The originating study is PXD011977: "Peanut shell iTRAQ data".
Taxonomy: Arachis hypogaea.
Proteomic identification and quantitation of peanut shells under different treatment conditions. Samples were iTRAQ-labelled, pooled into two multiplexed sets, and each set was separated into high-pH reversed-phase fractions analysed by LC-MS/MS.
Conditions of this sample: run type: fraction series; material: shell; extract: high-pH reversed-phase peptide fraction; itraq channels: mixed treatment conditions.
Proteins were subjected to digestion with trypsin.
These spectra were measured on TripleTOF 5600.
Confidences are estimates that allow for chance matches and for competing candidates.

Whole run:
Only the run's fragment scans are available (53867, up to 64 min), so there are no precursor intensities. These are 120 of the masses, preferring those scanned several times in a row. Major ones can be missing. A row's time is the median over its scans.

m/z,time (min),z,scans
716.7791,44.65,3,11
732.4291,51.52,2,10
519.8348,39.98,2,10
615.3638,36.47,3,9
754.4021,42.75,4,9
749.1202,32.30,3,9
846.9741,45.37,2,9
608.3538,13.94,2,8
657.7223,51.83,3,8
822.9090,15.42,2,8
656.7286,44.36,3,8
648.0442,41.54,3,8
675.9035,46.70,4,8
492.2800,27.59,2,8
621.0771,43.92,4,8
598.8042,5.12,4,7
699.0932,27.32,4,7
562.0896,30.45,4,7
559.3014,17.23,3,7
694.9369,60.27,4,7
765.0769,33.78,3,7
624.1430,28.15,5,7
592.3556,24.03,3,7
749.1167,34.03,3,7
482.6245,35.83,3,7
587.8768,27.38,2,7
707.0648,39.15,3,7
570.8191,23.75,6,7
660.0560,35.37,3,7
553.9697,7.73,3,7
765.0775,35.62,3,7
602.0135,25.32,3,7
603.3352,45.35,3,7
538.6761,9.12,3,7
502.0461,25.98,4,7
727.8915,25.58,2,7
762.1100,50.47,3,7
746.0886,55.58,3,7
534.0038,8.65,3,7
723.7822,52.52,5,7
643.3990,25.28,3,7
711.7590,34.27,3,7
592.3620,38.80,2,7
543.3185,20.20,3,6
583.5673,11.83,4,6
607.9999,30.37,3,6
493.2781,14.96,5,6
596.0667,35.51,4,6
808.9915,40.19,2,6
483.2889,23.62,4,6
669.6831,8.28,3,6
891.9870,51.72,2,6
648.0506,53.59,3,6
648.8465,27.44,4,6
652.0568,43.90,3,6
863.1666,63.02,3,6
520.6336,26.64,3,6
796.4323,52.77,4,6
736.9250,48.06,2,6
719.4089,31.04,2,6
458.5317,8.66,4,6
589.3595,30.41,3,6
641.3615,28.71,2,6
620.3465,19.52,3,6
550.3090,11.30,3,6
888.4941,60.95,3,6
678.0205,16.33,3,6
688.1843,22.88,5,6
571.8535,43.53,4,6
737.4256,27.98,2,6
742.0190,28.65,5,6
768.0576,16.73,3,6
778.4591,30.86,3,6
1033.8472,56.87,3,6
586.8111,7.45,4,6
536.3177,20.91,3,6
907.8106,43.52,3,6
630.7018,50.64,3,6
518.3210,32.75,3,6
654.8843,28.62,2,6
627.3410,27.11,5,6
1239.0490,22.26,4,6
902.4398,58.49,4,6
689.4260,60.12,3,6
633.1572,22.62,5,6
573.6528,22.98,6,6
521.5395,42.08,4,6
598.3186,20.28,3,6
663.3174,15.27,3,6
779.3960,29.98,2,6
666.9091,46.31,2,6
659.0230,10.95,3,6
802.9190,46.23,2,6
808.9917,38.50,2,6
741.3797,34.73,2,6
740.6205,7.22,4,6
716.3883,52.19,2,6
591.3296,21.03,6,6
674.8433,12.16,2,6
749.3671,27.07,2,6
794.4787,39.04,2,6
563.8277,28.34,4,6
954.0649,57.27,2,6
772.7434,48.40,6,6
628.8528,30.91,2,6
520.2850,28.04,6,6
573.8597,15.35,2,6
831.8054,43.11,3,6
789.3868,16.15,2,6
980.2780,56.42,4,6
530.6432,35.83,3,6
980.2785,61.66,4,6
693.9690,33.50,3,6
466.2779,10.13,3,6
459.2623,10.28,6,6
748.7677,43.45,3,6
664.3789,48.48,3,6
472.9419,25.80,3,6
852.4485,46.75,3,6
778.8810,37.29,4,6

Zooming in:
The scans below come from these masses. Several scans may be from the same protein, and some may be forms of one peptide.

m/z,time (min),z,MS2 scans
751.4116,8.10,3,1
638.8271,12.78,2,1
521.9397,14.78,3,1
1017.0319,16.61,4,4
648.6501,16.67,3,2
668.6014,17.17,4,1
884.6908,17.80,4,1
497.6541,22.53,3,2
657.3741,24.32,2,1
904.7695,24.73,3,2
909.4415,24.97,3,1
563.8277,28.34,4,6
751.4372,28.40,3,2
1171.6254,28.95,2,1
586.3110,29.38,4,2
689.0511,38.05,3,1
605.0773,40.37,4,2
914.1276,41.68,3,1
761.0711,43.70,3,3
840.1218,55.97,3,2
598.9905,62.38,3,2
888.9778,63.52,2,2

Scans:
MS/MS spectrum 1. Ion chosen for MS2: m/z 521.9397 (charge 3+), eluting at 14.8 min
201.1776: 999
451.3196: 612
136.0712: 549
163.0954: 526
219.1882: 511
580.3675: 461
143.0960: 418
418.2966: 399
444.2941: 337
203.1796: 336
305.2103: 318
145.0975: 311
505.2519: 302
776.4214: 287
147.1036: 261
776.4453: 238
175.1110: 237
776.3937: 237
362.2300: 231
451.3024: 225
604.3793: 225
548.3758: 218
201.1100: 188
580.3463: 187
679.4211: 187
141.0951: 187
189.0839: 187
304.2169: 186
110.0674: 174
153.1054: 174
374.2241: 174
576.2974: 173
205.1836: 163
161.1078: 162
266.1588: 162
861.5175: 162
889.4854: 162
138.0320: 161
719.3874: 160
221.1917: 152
Peptide call: (+304.21)-SFATGGYAAMQR [60%]
Source protein: Phospho-2-dehydro-3-deoxyheptonate aldolase (Ahy_B10g101915, A0A444X0M0), if the peptide is right
Ion assignments: 305.2103 -> whole tag, 505.2519 -> y4, 576.2974 -> y5

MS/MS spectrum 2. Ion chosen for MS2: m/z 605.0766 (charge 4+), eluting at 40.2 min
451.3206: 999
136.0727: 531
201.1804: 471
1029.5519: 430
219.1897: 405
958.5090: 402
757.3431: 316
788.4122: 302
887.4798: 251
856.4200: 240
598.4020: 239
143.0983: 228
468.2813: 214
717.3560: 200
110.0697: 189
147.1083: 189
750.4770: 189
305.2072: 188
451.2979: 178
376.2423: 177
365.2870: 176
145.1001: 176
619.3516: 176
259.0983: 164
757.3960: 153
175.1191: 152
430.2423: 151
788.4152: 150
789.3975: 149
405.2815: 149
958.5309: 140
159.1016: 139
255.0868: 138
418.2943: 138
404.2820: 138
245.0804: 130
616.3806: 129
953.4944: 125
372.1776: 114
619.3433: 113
Peptide call: (+304.21)-SHGMAVAALQAADEYFK(+304.21) [90%]
Source protein: BRO1 domain-containing protein (Ahy_A09g043840, A0A445BJ30)
Ion assignments: 451.3206 -> y1, 1029.5519 -> b8, 958.5090 -> b7, 788.4122 -> b5, 887.4798 -> b6, 598.4020 -> y2, 717.3560 -> b4, 110.0697 -> H immonium, 757.3960 -> y11-NH3^2

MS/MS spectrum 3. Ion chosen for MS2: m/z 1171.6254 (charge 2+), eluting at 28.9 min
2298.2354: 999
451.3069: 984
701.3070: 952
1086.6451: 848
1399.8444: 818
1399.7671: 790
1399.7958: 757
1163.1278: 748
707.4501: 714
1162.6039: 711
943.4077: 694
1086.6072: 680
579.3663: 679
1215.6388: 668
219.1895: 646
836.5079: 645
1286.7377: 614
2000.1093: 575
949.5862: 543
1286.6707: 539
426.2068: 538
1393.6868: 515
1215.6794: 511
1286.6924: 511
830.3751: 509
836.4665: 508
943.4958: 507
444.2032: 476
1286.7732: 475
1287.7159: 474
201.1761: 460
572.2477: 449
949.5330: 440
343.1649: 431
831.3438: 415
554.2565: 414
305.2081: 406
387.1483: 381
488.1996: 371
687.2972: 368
Peptide call: (+42.01)-TAQTQEELLAEHLEQQK(+304.21) [99%]
Source protein: NAC-A/B domain-containing protein (Ahy_A10g046983, A0A445B182)
Ion assignments: 451.3069 -> y1, 701.3070 -> b6, 1399.7958 -> y9, 1162.6039 -> parent-H2O^2, 1086.6072 -> y6, 579.3663 -> y2, 426.2068 -> b4-H2O, 1393.6868 -> b12, 1215.6794 -> y7, 1286.6924 -> y8, 836.4665 -> y4, 444.2032 -> b4, 343.1649 -> b3, 554.2565 -> b5-H2O, 387.1483 -> int. QEE, 488.1996 -> int. TQEE

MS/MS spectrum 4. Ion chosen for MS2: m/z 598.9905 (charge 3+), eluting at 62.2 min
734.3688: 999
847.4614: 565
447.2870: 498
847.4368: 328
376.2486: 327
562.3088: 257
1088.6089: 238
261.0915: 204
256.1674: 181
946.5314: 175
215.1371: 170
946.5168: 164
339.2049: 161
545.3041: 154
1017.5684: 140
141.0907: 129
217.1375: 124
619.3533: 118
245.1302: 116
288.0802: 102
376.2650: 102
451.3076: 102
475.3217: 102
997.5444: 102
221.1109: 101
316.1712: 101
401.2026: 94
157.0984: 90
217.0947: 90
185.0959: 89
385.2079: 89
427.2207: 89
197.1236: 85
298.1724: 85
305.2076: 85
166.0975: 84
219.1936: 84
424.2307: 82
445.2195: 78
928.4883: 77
Peptide call: (+304.21)-AAN(+0.98)GDIVAAIMELTT [99%]
Source protein: NAC-A/B domain-containing protein (Ahy_A10g046983, A0A445B182)
Ion assignments: 734.3688 -> b5, 447.2870 -> b2, 847.4368 -> b6, 376.2486 -> b1, 562.3088 -> b3, 1088.6089 -> b9, 261.0915 -> int. ME, 256.1674 -> int. AAI, 215.1371 -> int. LT, 946.5168 -> b7, 1017.5684 -> b8, 217.1375 -> int. IM-CO, 245.1302 -> int. IM, 288.0802 -> int. N(+0.98)GD, 221.1109 -> y2, 316.1712 -> int. AIM, 385.2079 -> int. GDIV, 928.4883 -> b7-H2O

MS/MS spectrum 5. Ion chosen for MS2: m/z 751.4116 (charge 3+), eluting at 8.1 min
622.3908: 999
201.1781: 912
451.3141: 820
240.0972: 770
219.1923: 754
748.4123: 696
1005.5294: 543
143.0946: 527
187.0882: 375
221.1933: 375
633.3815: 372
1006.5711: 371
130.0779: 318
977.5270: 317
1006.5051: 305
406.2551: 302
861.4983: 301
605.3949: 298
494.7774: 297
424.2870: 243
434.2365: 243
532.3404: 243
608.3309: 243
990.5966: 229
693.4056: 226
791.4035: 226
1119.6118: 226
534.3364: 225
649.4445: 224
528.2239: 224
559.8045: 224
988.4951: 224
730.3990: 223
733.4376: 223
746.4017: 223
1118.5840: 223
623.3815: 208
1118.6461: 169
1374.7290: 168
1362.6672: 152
Peptide call: (+304.21)-TQVDEQLQQQQGNK(+304.21) [99%]
Source protein: Myb-like domain-containing protein (Ahy_B10g104339, A0A444X597)
Ion assignments: 622.3908 -> y3, 451.3141 -> y1, 748.4123 -> b4, 1005.5294 -> b6, 633.3815 -> b3, 1006.5711 -> y6, 406.2551 -> b1, 605.3949 -> a3, 988.4951 -> b6-NH3, 730.3990 -> b4-H2O, 1118.5840 -> b7, 1374.7290 -> b9

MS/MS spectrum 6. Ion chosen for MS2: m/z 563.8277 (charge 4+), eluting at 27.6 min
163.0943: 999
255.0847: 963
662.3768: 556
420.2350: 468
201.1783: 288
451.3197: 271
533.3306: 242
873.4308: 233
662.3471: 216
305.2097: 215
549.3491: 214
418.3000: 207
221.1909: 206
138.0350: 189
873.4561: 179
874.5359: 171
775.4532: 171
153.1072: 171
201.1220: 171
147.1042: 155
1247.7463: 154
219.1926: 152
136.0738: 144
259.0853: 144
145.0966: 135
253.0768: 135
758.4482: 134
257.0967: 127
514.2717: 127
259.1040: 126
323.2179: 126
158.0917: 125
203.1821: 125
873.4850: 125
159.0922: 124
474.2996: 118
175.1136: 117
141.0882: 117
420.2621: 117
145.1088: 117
Peptide call: (+304.21)-DIELVMTQAGVSRPK(+304.21) [99%]
Source protein: NAC-A/B domain-containing protein (Ahy_A10g046983, A0A445B182)
Ion assignments: 662.3768 -> b3, 420.2350 -> b1, 451.3197 -> y1, 533.3306 -> b2, 874.5359 -> b5, 775.4532 -> b4, 1247.7463 -> y9, 474.2996 -> y6^2

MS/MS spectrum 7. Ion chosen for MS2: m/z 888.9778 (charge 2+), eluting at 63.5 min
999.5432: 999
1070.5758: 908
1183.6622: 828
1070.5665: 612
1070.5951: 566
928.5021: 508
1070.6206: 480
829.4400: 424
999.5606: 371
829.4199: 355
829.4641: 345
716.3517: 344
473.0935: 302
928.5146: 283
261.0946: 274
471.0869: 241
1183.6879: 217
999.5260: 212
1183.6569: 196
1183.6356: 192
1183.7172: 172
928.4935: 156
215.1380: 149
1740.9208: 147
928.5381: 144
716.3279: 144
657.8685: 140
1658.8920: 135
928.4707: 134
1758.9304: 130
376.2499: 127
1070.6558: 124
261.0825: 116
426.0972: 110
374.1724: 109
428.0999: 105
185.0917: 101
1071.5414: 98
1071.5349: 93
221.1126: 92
Against scan 4, the neutral mass is about 18.01 Da lighter. Recurring here: that scan's b1 and y2. Moved by the same mass: that scan's b5 to 716.3517, b6 to 829.4400, b7 to 928.5021, b8 to 999.5432.
Peptide call: (+304.21)-AAN(-17.03)GDIVAAIMELTT [70%]
Source protein: NAC-A/B domain-containing protein (Ahy_A10g046983, A0A445B182), if the peptide is right
Ion assignments: 999.5432 -> b8, 1070.5758 -> b9, 1183.6622 -> b10, 928.5021 -> b7, 829.4400 -> b6, 716.3517 -> b5, 376.2499 -> b1, 374.1724 -> int. IME, 221.1126 -> y2

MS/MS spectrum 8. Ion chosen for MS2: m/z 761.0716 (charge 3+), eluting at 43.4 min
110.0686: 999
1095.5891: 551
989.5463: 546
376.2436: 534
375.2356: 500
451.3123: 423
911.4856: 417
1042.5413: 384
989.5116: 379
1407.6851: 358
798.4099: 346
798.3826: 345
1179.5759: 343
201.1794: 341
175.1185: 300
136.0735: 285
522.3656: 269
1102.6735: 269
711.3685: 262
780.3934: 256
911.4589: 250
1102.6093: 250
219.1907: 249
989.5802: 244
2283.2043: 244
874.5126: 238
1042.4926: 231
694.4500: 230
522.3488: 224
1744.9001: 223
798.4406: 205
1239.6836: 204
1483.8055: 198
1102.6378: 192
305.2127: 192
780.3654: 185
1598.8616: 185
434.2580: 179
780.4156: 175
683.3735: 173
Peptide call: (+304.21)-ENYSIMHLDLASLDSIR [99%]
Source protein: a variant or close relative of NADPH-protochlorophyllide oxidoreductase (Ahy_A03g014818, A0A445DYV9)
Ion assignments: 110.0686 -> H immonium, 375.2356 -> y3, 911.4856 -> b5, 989.5116 -> y9, 1407.6851 -> b9, 798.3826 -> b4, 1179.5759 -> b7, 175.1185 -> y1, 136.0735 -> Y immonium, 711.3685 -> b3, 780.3934 -> b4-H2O, 1102.6093 -> y10, 874.5126 -> y8, 1239.6836 -> y11, 1483.8055 -> y13, 305.2127 -> whole tag, 434.2580 -> b1, 683.3735 -> a3

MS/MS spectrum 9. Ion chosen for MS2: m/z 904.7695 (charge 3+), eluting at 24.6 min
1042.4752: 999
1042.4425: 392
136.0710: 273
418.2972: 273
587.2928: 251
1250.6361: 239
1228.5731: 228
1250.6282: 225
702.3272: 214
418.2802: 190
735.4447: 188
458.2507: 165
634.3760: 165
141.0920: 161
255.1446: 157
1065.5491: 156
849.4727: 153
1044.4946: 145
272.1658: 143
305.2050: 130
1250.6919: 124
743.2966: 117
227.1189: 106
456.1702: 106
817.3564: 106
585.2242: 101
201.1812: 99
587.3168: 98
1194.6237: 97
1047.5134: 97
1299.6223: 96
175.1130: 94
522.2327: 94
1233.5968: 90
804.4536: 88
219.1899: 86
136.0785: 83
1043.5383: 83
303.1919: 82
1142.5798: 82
Peptide call: (+304.21)-ISETNTDQGYASVPQDDEWPR [99%]
Source protein: GBF-interacting protein 1 N-terminal domain-containing protein (Ahy_B04g069756, A0A444ZDI8)
Ion assignments: 1042.4752 -> y8, 418.2972 -> b1, 587.2928 -> y4, 1228.5731 -> y10, 1250.6282 -> b9, 702.3272 -> y5, 458.2507 -> y3, 634.3760 -> b3, 255.1446 -> y2-NH3, 1065.5491 -> b7, 849.4727 -> b5, 817.3564 -> y6, 585.2242 -> int. PQDDE, 1299.6223 -> y11, 1233.5968 -> b9-NH3, 136.0785 -> Y immonium

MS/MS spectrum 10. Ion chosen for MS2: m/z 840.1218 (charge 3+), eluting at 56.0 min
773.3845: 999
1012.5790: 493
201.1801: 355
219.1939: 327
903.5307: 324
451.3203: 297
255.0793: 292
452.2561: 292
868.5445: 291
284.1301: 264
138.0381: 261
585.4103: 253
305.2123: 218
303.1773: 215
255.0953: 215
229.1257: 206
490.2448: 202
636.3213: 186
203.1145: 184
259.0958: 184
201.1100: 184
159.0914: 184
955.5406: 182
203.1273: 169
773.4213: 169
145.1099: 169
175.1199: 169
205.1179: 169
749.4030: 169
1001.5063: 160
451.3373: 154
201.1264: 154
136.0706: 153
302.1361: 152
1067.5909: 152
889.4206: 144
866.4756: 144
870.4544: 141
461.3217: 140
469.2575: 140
Peptide call: (+304.21)-RPVMDISPFGLLDPWSPMR [90%]
Source protein: SHSP domain-containing protein (Ahy_B10g103819, A0A444X477)
Ion assignments: 773.3845 -> y6, 452.2561 -> b5^2, 305.2123 -> whole tag, 490.2448 -> y4, 159.0914 -> W immonium, 175.1199 -> y1, 1001.5063 -> y8, 461.3217 -> b1

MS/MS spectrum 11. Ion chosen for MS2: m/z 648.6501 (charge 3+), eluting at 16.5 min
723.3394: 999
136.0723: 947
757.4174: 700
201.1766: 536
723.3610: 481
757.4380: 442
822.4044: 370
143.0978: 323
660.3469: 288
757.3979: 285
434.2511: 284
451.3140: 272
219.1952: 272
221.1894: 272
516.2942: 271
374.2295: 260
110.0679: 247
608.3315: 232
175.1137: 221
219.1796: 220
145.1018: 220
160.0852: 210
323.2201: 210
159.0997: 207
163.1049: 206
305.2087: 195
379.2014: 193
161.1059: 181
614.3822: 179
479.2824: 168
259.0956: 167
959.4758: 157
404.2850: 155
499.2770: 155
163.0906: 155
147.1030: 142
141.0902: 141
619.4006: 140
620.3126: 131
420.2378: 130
Peptide call: (+304.21)-SSEDVYSDPGSPMLR [99%]
Source protein: Probable glutamyl endopeptidase, chloroplastic (Ahy_A06g027117, A0A445CMP0)
Ion assignments: 723.3394 -> b4, 136.0723 -> Y immonium, 822.4044 -> b5, 660.3469 -> y6, 757.3979 -> y7, 516.2942 -> y4, 305.2087 -> whole tag, 379.2014 -> y7^2, 479.2824 -> b2, 959.4758 -> y9, 499.2770 -> y4-NH3

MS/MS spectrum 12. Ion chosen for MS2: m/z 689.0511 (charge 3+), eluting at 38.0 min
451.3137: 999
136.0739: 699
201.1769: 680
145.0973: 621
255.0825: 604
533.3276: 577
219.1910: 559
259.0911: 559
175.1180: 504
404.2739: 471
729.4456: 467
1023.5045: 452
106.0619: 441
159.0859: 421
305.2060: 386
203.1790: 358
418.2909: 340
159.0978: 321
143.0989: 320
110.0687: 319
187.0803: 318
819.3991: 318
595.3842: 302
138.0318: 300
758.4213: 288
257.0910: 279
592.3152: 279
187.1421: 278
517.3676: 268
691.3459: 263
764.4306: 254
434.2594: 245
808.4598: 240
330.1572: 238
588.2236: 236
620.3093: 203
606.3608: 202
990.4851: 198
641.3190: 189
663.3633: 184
Peptide call: no peptide assigned

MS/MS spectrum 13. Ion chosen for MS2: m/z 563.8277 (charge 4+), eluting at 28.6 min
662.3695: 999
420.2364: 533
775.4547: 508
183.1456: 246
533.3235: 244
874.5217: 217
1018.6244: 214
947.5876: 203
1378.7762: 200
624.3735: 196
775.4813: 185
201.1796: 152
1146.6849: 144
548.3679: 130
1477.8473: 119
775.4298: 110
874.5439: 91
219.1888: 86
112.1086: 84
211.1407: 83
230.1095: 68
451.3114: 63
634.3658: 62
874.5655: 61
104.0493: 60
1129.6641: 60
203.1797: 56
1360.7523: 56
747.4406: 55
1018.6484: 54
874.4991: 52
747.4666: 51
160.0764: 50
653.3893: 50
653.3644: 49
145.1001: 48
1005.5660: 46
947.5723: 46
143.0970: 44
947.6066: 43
Same precursor as scan 6. The peaks in common include that scan's b1, b2, b3, b4, b5 and y1.
Peptide call: (+304.21)-DIELVMTQAGVSRPK(+304.21) [99%]
Source protein: NAC-A/B domain-containing protein (Ahy_A10g046983, A0A445B182)
Ion assignments: 662.3695 -> b3, 420.2364 -> b1, 775.4547 -> b4, 533.3235 -> b2, 874.5217 -> b5, 1018.6244 -> y7, 947.5876 -> y6, 1378.7762 -> y10, 624.3735 -> y9^2, 1146.6849 -> y8, 548.3679 -> y2, 1477.8473 -> y11, 451.3114 -> y1, 634.3658 -> a3, 1129.6641 -> y8-NH3, 1360.7523 -> y10-H2O, 1005.5660 -> b6

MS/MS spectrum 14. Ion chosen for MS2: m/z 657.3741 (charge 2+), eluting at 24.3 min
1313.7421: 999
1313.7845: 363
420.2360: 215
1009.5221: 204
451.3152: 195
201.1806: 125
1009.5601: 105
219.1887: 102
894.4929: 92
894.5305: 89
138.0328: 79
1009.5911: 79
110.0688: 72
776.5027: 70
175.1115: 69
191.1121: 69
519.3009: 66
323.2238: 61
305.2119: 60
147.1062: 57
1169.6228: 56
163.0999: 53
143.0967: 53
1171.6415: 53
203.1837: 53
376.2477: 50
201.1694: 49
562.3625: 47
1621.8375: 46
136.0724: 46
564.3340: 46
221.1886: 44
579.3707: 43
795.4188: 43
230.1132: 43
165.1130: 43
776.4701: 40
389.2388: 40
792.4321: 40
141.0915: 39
Peptide call: (+304.21)-DVVSSLSFR [90%]
Source protein: U3 small nucleolar RNA-associated protein 15 C-terminal domain-containing protein (Ahy_A02g005123, A0A445E629)
Ion assignments: 1313.7421 -> parent, 420.2360 -> b1, 894.4929 -> y8, 519.3009 -> b2, 305.2119 -> whole tag, 792.4321 -> b5

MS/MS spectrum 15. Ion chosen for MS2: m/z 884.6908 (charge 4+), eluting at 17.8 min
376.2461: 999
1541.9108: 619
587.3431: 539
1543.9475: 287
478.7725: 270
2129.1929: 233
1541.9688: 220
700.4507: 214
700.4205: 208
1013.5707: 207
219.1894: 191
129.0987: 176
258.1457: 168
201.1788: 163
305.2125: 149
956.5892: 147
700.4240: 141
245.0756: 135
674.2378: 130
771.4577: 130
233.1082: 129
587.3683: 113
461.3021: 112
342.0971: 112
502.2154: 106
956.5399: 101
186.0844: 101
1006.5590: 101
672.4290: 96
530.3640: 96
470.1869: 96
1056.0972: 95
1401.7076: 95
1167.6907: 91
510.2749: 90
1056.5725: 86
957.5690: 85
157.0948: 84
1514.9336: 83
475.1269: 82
Peptide call: (+304.21)-APNLANAGPK(+304.21)PESSSVAQDDEDVDETGVD [90%]
Source protein: NAC-A/B domain-containing protein (Ahy_A10g046983, A0A445B182)
Ion assignments: 376.2461 -> b1, 587.3431 -> b3, 2129.1929 -> b16, 1013.5707 -> b8, 258.1457 -> int. SVA, 305.2125 -> whole tag, 700.4240 -> b4, 771.4577 -> b5, 233.1082 -> y2, 502.2154 -> y5-H2O, 956.5399 -> b7, 1006.5590 -> b15-H2O^2, 672.4290 -> a4, 1056.0972 -> b16-H2O^2, 1401.7076 -> b22^2, 1056.5725 -> b16-NH3^2, 475.1269 -> int. DDED

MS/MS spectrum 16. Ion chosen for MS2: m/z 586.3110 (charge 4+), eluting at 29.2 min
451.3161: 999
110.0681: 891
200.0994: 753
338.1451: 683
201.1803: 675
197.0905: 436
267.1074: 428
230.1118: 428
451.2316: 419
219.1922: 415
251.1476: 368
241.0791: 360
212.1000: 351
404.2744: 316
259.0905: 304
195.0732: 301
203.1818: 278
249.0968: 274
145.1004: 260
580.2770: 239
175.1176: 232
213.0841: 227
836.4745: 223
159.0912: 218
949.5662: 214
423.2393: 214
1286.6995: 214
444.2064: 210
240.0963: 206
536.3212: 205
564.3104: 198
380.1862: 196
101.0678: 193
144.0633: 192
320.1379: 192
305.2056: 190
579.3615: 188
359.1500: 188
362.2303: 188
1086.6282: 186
Same neutral mass as scan 3, in a different charge state and at about the same time. Shared peaks include that scan's b4, y1, y4, y6 and y8.
Peptide call: (+42.01)-TAQTQEELLAEHLEQQK(+304.21) [90%]
Source protein: NAC-A/B domain-containing protein (Ahy_A10g046983, A0A445B182)
Ion assignments: 451.3161 -> y1, 338.1451 -> int. AEH, 197.0905 -> b2-H2O, 451.2316 -> int. LAEH, 836.4745 -> y4, 949.5662 -> y5, 1286.6995 -> y8, 444.2064 -> b4, 144.0633 -> b1, 1086.6282 -> y6

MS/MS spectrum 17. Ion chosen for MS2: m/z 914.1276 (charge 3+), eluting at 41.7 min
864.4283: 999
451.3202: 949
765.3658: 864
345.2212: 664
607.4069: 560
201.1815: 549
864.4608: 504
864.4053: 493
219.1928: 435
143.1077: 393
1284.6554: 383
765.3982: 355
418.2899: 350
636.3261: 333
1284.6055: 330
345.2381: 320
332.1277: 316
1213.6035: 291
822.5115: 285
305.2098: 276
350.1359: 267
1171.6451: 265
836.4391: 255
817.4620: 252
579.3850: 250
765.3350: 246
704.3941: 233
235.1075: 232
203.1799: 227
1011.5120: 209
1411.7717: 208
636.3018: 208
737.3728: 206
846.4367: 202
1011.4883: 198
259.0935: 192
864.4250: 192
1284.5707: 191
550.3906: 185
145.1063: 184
Peptide call: (+304.21)-SEDEVFSDAVADFSDSQGVK(+304.21) [99%]
Source protein: C2H2-type domain-containing protein (Ahy_B03g061790, A0A444ZS37)
Ion assignments: 451.3202 -> y1, 765.3658 -> b4, 607.4069 -> y3, 636.3261 -> b3, 1284.6055 -> b9, 332.1277 -> int. FSD-H2O, 822.5115 -> y5, 350.1359 -> int. FSD, 1171.6451 -> y8, 836.4391 -> a5, 737.3728 -> a4, 846.4367 -> b5-H2O, 1011.4883 -> b6, 864.4250 -> b5, 550.3906 -> y2

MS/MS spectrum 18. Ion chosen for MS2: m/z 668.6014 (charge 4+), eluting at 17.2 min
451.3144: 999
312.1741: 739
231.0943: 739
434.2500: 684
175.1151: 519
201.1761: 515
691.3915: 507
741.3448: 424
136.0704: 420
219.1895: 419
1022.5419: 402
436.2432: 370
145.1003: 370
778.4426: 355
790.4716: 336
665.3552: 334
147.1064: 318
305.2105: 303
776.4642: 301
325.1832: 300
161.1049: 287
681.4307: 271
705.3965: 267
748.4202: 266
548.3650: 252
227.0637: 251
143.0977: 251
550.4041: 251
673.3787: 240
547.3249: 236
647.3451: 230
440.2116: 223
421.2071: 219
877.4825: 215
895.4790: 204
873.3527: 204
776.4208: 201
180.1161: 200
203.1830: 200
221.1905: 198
Peptide call: (+304.21)-EISGVSATPVQDQSGNDMVK(+304.21) at M+1 [35%] / (+304.21)-EISGVSATPVQDQSGN(+0.98)DMVK(+304.21) [30%] / (+304.21)-EISGVSATPVQDQ(+0.98)SGNDMVK(+304.21) [10%] / (+304.21)-EISGVSATPVQ(+0.98)DQSGNDMVK(+304.21) [10%]
Source protein: C2H2-type domain-containing protein (Ahy_B03g061790, A0A444ZS37), if the peptide is right
Ion assignments (top candidate): 451.3144 -> y1, 434.2500 -> b1, 691.3915 -> b4, 778.4426 -> y4-H2O, 790.4716 -> b5, 305.2105 -> whole tag, 325.1832 -> int. PVQ, 681.4307 -> y3, 673.3787 -> b4-H2O, 440.2116 -> int. PVQD, 877.4825 -> b6

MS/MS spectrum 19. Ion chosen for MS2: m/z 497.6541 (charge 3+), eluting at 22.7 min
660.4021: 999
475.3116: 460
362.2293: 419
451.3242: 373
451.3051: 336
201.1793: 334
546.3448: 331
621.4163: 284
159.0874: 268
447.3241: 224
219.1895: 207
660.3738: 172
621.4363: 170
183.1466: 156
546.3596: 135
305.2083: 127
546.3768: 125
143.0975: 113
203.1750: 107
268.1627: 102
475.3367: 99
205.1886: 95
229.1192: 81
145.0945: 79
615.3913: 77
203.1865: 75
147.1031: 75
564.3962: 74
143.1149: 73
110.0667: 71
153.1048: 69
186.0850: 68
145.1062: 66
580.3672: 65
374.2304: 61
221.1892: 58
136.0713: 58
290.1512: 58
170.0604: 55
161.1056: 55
Peptide call: (+304.21)-GIANPLGIK(+304.21) [99%]
Source protein: Phospho-2-dehydro-3-deoxyheptonate aldolase (Ahy_B10g101915, A0A444X0M0)
Ion assignments: 660.4021 -> b4, 475.3116 -> b2, 362.2293 -> b1, 451.3051 -> y1, 621.4163 -> y3, 447.3241 -> a2, 546.3596 -> b3, 305.2083 -> whole tag, 268.1627 -> int. PLG, 564.3962 -> y2, 186.0850 -> int. AN

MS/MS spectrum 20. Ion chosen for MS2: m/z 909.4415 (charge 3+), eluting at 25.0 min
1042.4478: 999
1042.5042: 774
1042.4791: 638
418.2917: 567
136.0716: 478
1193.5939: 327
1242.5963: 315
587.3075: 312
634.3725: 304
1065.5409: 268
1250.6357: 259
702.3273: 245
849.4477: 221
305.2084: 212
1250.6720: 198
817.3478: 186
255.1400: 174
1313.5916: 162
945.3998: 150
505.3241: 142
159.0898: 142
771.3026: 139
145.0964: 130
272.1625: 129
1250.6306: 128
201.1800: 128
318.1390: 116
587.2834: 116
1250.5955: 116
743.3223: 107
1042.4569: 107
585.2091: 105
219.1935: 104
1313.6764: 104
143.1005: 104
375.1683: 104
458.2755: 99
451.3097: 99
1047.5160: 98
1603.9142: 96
Peptide call: (+304.21)-ISETNTDQGYATVPQDDEWPR [99%]
Source protein: a variant or close relative of GBF-interacting protein 1 N-terminal domain-containing protein (Ahy_B04g069756, A0A444ZDI8)
Ion assignments: 418.2917 -> b1, 1193.5939 -> b8, 1242.5963 -> y10, 634.3725 -> b3, 1065.5409 -> b7, 702.3273 -> y5, 849.4477 -> b5, 817.3478 -> y6, 1313.5916 -> y11, 945.3998 -> y7, 505.3241 -> b2, 159.0898 -> W immonium, 272.1625 -> int. ATV, 1250.6306 -> b9, 587.2834 -> y4, 1042.4569 -> y8, 1047.5160 -> b7-H2O

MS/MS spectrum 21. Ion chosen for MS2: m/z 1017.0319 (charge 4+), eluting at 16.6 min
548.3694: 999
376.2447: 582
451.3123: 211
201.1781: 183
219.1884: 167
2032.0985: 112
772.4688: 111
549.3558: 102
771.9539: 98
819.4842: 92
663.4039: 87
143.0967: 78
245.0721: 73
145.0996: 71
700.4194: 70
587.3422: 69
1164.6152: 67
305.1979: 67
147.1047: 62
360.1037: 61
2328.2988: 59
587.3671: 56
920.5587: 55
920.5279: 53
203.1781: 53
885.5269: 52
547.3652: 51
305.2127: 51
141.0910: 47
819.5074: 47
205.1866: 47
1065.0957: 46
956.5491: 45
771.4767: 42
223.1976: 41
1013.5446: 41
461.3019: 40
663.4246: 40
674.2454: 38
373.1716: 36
Relative to scan 15, the neutral mass is about 529.36 Da heavier. Recurring here: that scan's b1, b3, b4 and b7.
Peptide call: (+304.21)-APNLANAGPK(+304.21)PESSSVAQDDEDVDETGVDPK(+304.21) [99%]
Source protein: NAC-A/B domain-containing protein (Ahy_A10g046983, A0A445B182)
Ion assignments: 548.3694 -> y2, 376.2447 -> b1, 451.3123 -> y1, 771.9539 -> b10^2, 819.4842 -> y5, 663.4039 -> y3, 700.4194 -> b4, 587.3422 -> b3, 1164.6152 -> y8, 360.1037 -> int. DDE, 2328.2988 -> b18, 920.5279 -> y6, 885.5269 -> b6, 305.2127 -> whole tag, 1065.0957 -> b16^2, 956.5491 -> b7, 771.4767 -> b5, 373.1716 -> int. TGVD

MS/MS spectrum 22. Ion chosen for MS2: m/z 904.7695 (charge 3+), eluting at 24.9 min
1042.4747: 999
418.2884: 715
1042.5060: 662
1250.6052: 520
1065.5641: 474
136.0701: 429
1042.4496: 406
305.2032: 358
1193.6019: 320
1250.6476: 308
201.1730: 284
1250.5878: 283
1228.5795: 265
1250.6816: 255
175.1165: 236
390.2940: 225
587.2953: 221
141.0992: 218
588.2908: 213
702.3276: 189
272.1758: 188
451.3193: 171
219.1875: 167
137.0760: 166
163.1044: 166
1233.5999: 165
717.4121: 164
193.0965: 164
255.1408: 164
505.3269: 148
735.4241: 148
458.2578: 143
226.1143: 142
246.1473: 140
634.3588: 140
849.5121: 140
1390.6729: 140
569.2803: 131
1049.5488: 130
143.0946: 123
The same precursor as scan 9 and at about the same time. Recurring here: scan 9's b1, b9, y3, y4, y5 and y10.
Peptide call: (+304.21)-ISETNTDQGYASVPQDDEWPR [99%]
Source protein: GBF-interacting protein 1 N-terminal domain-containing protein (Ahy_B04g069756, A0A444ZDI8)
Ion assignments: 418.2884 -> b1, 1250.6052 -> b9, 1042.4496 -> y8, 1193.6019 -> b8, 1228.5795 -> y10, 175.1165 -> y1, 390.2940 -> a1, 587.2953 -> y4, 702.3276 -> y5, 272.1758 -> y2, 1233.5999 -> b9-NH3, 717.4121 -> b4-H2O, 255.1408 -> y2-NH3, 505.3269 -> b2, 735.4241 -> b4, 458.2578 -> y3, 634.3588 -> b3, 569.2803 -> y4-H2O

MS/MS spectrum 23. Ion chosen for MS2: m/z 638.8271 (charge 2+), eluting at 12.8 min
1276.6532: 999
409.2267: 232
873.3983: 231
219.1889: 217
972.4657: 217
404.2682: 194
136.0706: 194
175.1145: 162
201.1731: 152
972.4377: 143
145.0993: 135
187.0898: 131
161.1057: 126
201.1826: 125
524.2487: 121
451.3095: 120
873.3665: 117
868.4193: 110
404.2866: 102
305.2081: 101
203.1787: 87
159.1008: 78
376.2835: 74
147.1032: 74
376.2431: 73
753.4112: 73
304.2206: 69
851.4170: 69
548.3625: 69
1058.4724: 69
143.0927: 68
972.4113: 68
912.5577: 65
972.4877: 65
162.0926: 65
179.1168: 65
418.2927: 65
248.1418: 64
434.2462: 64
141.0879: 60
Peptide call: (+304.21)-VYADDSFR [90%]
Source protein: Uncharacterized protein (Ahy_B06g086102, A0A444YWP8)
Ion assignments: 1276.6532 -> parent, 409.2267 -> y3, 524.2487 -> y4, 873.3665 -> y7, 868.4193 -> b5, 404.2866 -> b1, 376.2835 -> a1, 753.4112 -> b4

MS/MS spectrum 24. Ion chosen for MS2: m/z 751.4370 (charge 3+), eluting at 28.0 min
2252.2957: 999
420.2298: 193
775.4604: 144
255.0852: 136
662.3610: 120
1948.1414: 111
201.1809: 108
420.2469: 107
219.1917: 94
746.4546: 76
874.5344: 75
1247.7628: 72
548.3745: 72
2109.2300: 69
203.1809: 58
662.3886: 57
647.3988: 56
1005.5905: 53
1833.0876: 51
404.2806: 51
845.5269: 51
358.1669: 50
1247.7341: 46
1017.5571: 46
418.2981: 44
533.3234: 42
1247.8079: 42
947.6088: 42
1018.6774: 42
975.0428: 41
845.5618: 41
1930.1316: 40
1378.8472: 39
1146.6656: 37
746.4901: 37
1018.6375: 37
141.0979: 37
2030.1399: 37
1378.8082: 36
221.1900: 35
The same neutral mass as scan 6, at another charge and at about the same time. Shared peaks include that scan's b2, b3, b4, b5 and y9.
Peptide call: (+304.21)-DIELVMTQAGVSRPK(+304.21) [99%]
Source protein: NAC-A/B domain-containing protein (Ahy_A10g046983, A0A445B182)
Ion assignments: 775.4604 -> b4, 662.3610 -> b3, 420.2469 -> b1, 874.5344 -> b5, 548.3745 -> y2, 1833.0876 -> y14, 1247.7341 -> y9, 533.3234 -> b2, 947.6088 -> y6, 1018.6375 -> y7, 1378.8082 -> y10

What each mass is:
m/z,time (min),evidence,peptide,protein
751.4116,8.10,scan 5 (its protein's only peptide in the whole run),(+304.21)-TQVDEQLQQQQGNK(+304.21),Myb-like domain-containing protein (A0A444X597) (rests on one peptide)
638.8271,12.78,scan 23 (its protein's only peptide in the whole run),(+304.21)-VYADDSFR,Uncharacterized protein (A0A444YWP8) (rests on one peptide)
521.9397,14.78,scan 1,(+304.21)-SFATGGYAAMQR (uncertain),"Phospho-2-dehydro-3-deoxyheptonate aldolase (A0A444X0M0), if the peptide is right"
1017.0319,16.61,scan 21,(+304.21)-APNLANAGPK(+304.21)PESSSVAQDDEDVDETGVDPK(+304.21),NAC-A/B domain-containing protein (A0A445B182)
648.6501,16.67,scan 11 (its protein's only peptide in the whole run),(+304.21)-SSEDVYSDPGSPMLR,"Probable glutamyl endopeptidase, chloroplastic (A0A445CMP0) (rests on one peptide)"
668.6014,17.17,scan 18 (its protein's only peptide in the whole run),(+304.21)-EISGVSATPVQDQSGNDMVK(+304.21) at M+1 (only a guess),"C2H2-type domain-containing protein (A0A444ZS37), if the peptide is right (rests on one peptide)"
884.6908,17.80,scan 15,(+304.21)-APNLANAGPK(+304.21)PESSSVAQDDEDVDETGVD,NAC-A/B domain-containing protein (A0A445B182)
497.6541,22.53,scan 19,(+304.21)-GIANPLGIK(+304.21),Phospho-2-dehydro-3-deoxyheptonate aldolase (A0A444X0M0)
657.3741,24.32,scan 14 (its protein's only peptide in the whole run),(+304.21)-DVVSSLSFR,U3 small nucleolar RNA-associated protein 15 C-terminal domain-containing protein (A0A445E629) (rests on one peptide)
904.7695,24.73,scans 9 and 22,(+304.21)-ISETNTDQGYASVPQDDEWPR,GBF-interacting protein 1 N-terminal domain-containing protein (A0A444ZDI8)
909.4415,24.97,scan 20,(+304.21)-ISETNTDQGYATVPQDDEWPR,a variant or close relative of GBF-interacting protein 1 N-terminal domain-containing protein (A0A444ZDI8)
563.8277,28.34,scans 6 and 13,(+304.21)-DIELVMTQAGVSRPK(+304.21),NAC-A/B domain-containing protein (A0A445B182)
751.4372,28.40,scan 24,(+304.21)-DIELVMTQAGVSRPK(+304.21),NAC-A/B domain-containing protein (A0A445B182)
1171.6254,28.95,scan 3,(+42.01)-TAQTQEELLAEHLEQQK(+304.21),NAC-A/B domain-containing protein (A0A445B182)
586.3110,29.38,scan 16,(+42.01)-TAQTQEELLAEHLEQQK(+304.21),NAC-A/B domain-containing protein (A0A445B182)
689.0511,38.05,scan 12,not assigned,-
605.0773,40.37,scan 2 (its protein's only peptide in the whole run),(+304.21)-SHGMAVAALQAADEYFK(+304.21),BRO1 domain-containing protein (A0A445BJ30) (rests on one peptide)
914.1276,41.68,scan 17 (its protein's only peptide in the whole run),(+304.21)-SEDEVFSDAVADFSDSQGVK(+304.21),C2H2-type domain-containing protein (A0A444ZS37) (rests on one peptide)
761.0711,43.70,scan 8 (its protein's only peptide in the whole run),(+304.21)-ENYSIMHLDLASLDSIR,a variant or close relative of NADPH-protochlorophyllide oxidoreductase (A0A445DYV9) (rests on one peptide)
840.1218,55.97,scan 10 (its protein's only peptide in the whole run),(+304.21)-RPVMDISPFGLLDPWSPMR,SHSP domain-containing protein (A0A444X477) (rests on one peptide)
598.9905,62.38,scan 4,(+304.21)-AAN(+0.98)GDIVAAIMELTT,NAC-A/B domain-containing protein (A0A445B182)
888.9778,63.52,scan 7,(+304.21)-AAN(-17.03)GDIVAAIMELTT (uncertain),"NAC-A/B domain-containing protein (A0A445B182), if the peptide is right"

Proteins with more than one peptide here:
- Scans 3, 4, 6, 13, 15, 16, 21 and 24: 5 peptides of NAC-A/B domain-containing protein (Ahy_A10g046983, A0A445B182). These scans cover residues 2-18, 143-188 and 195-209 of its 209 residues. Scan 7 may belong here too.
- Scans 9, 20 and 22: 2 peptides of GBF-interacting protein 1 N-terminal domain-containing protein (Ahy_B04g069756, A0A444ZDI8) or of its close relatives.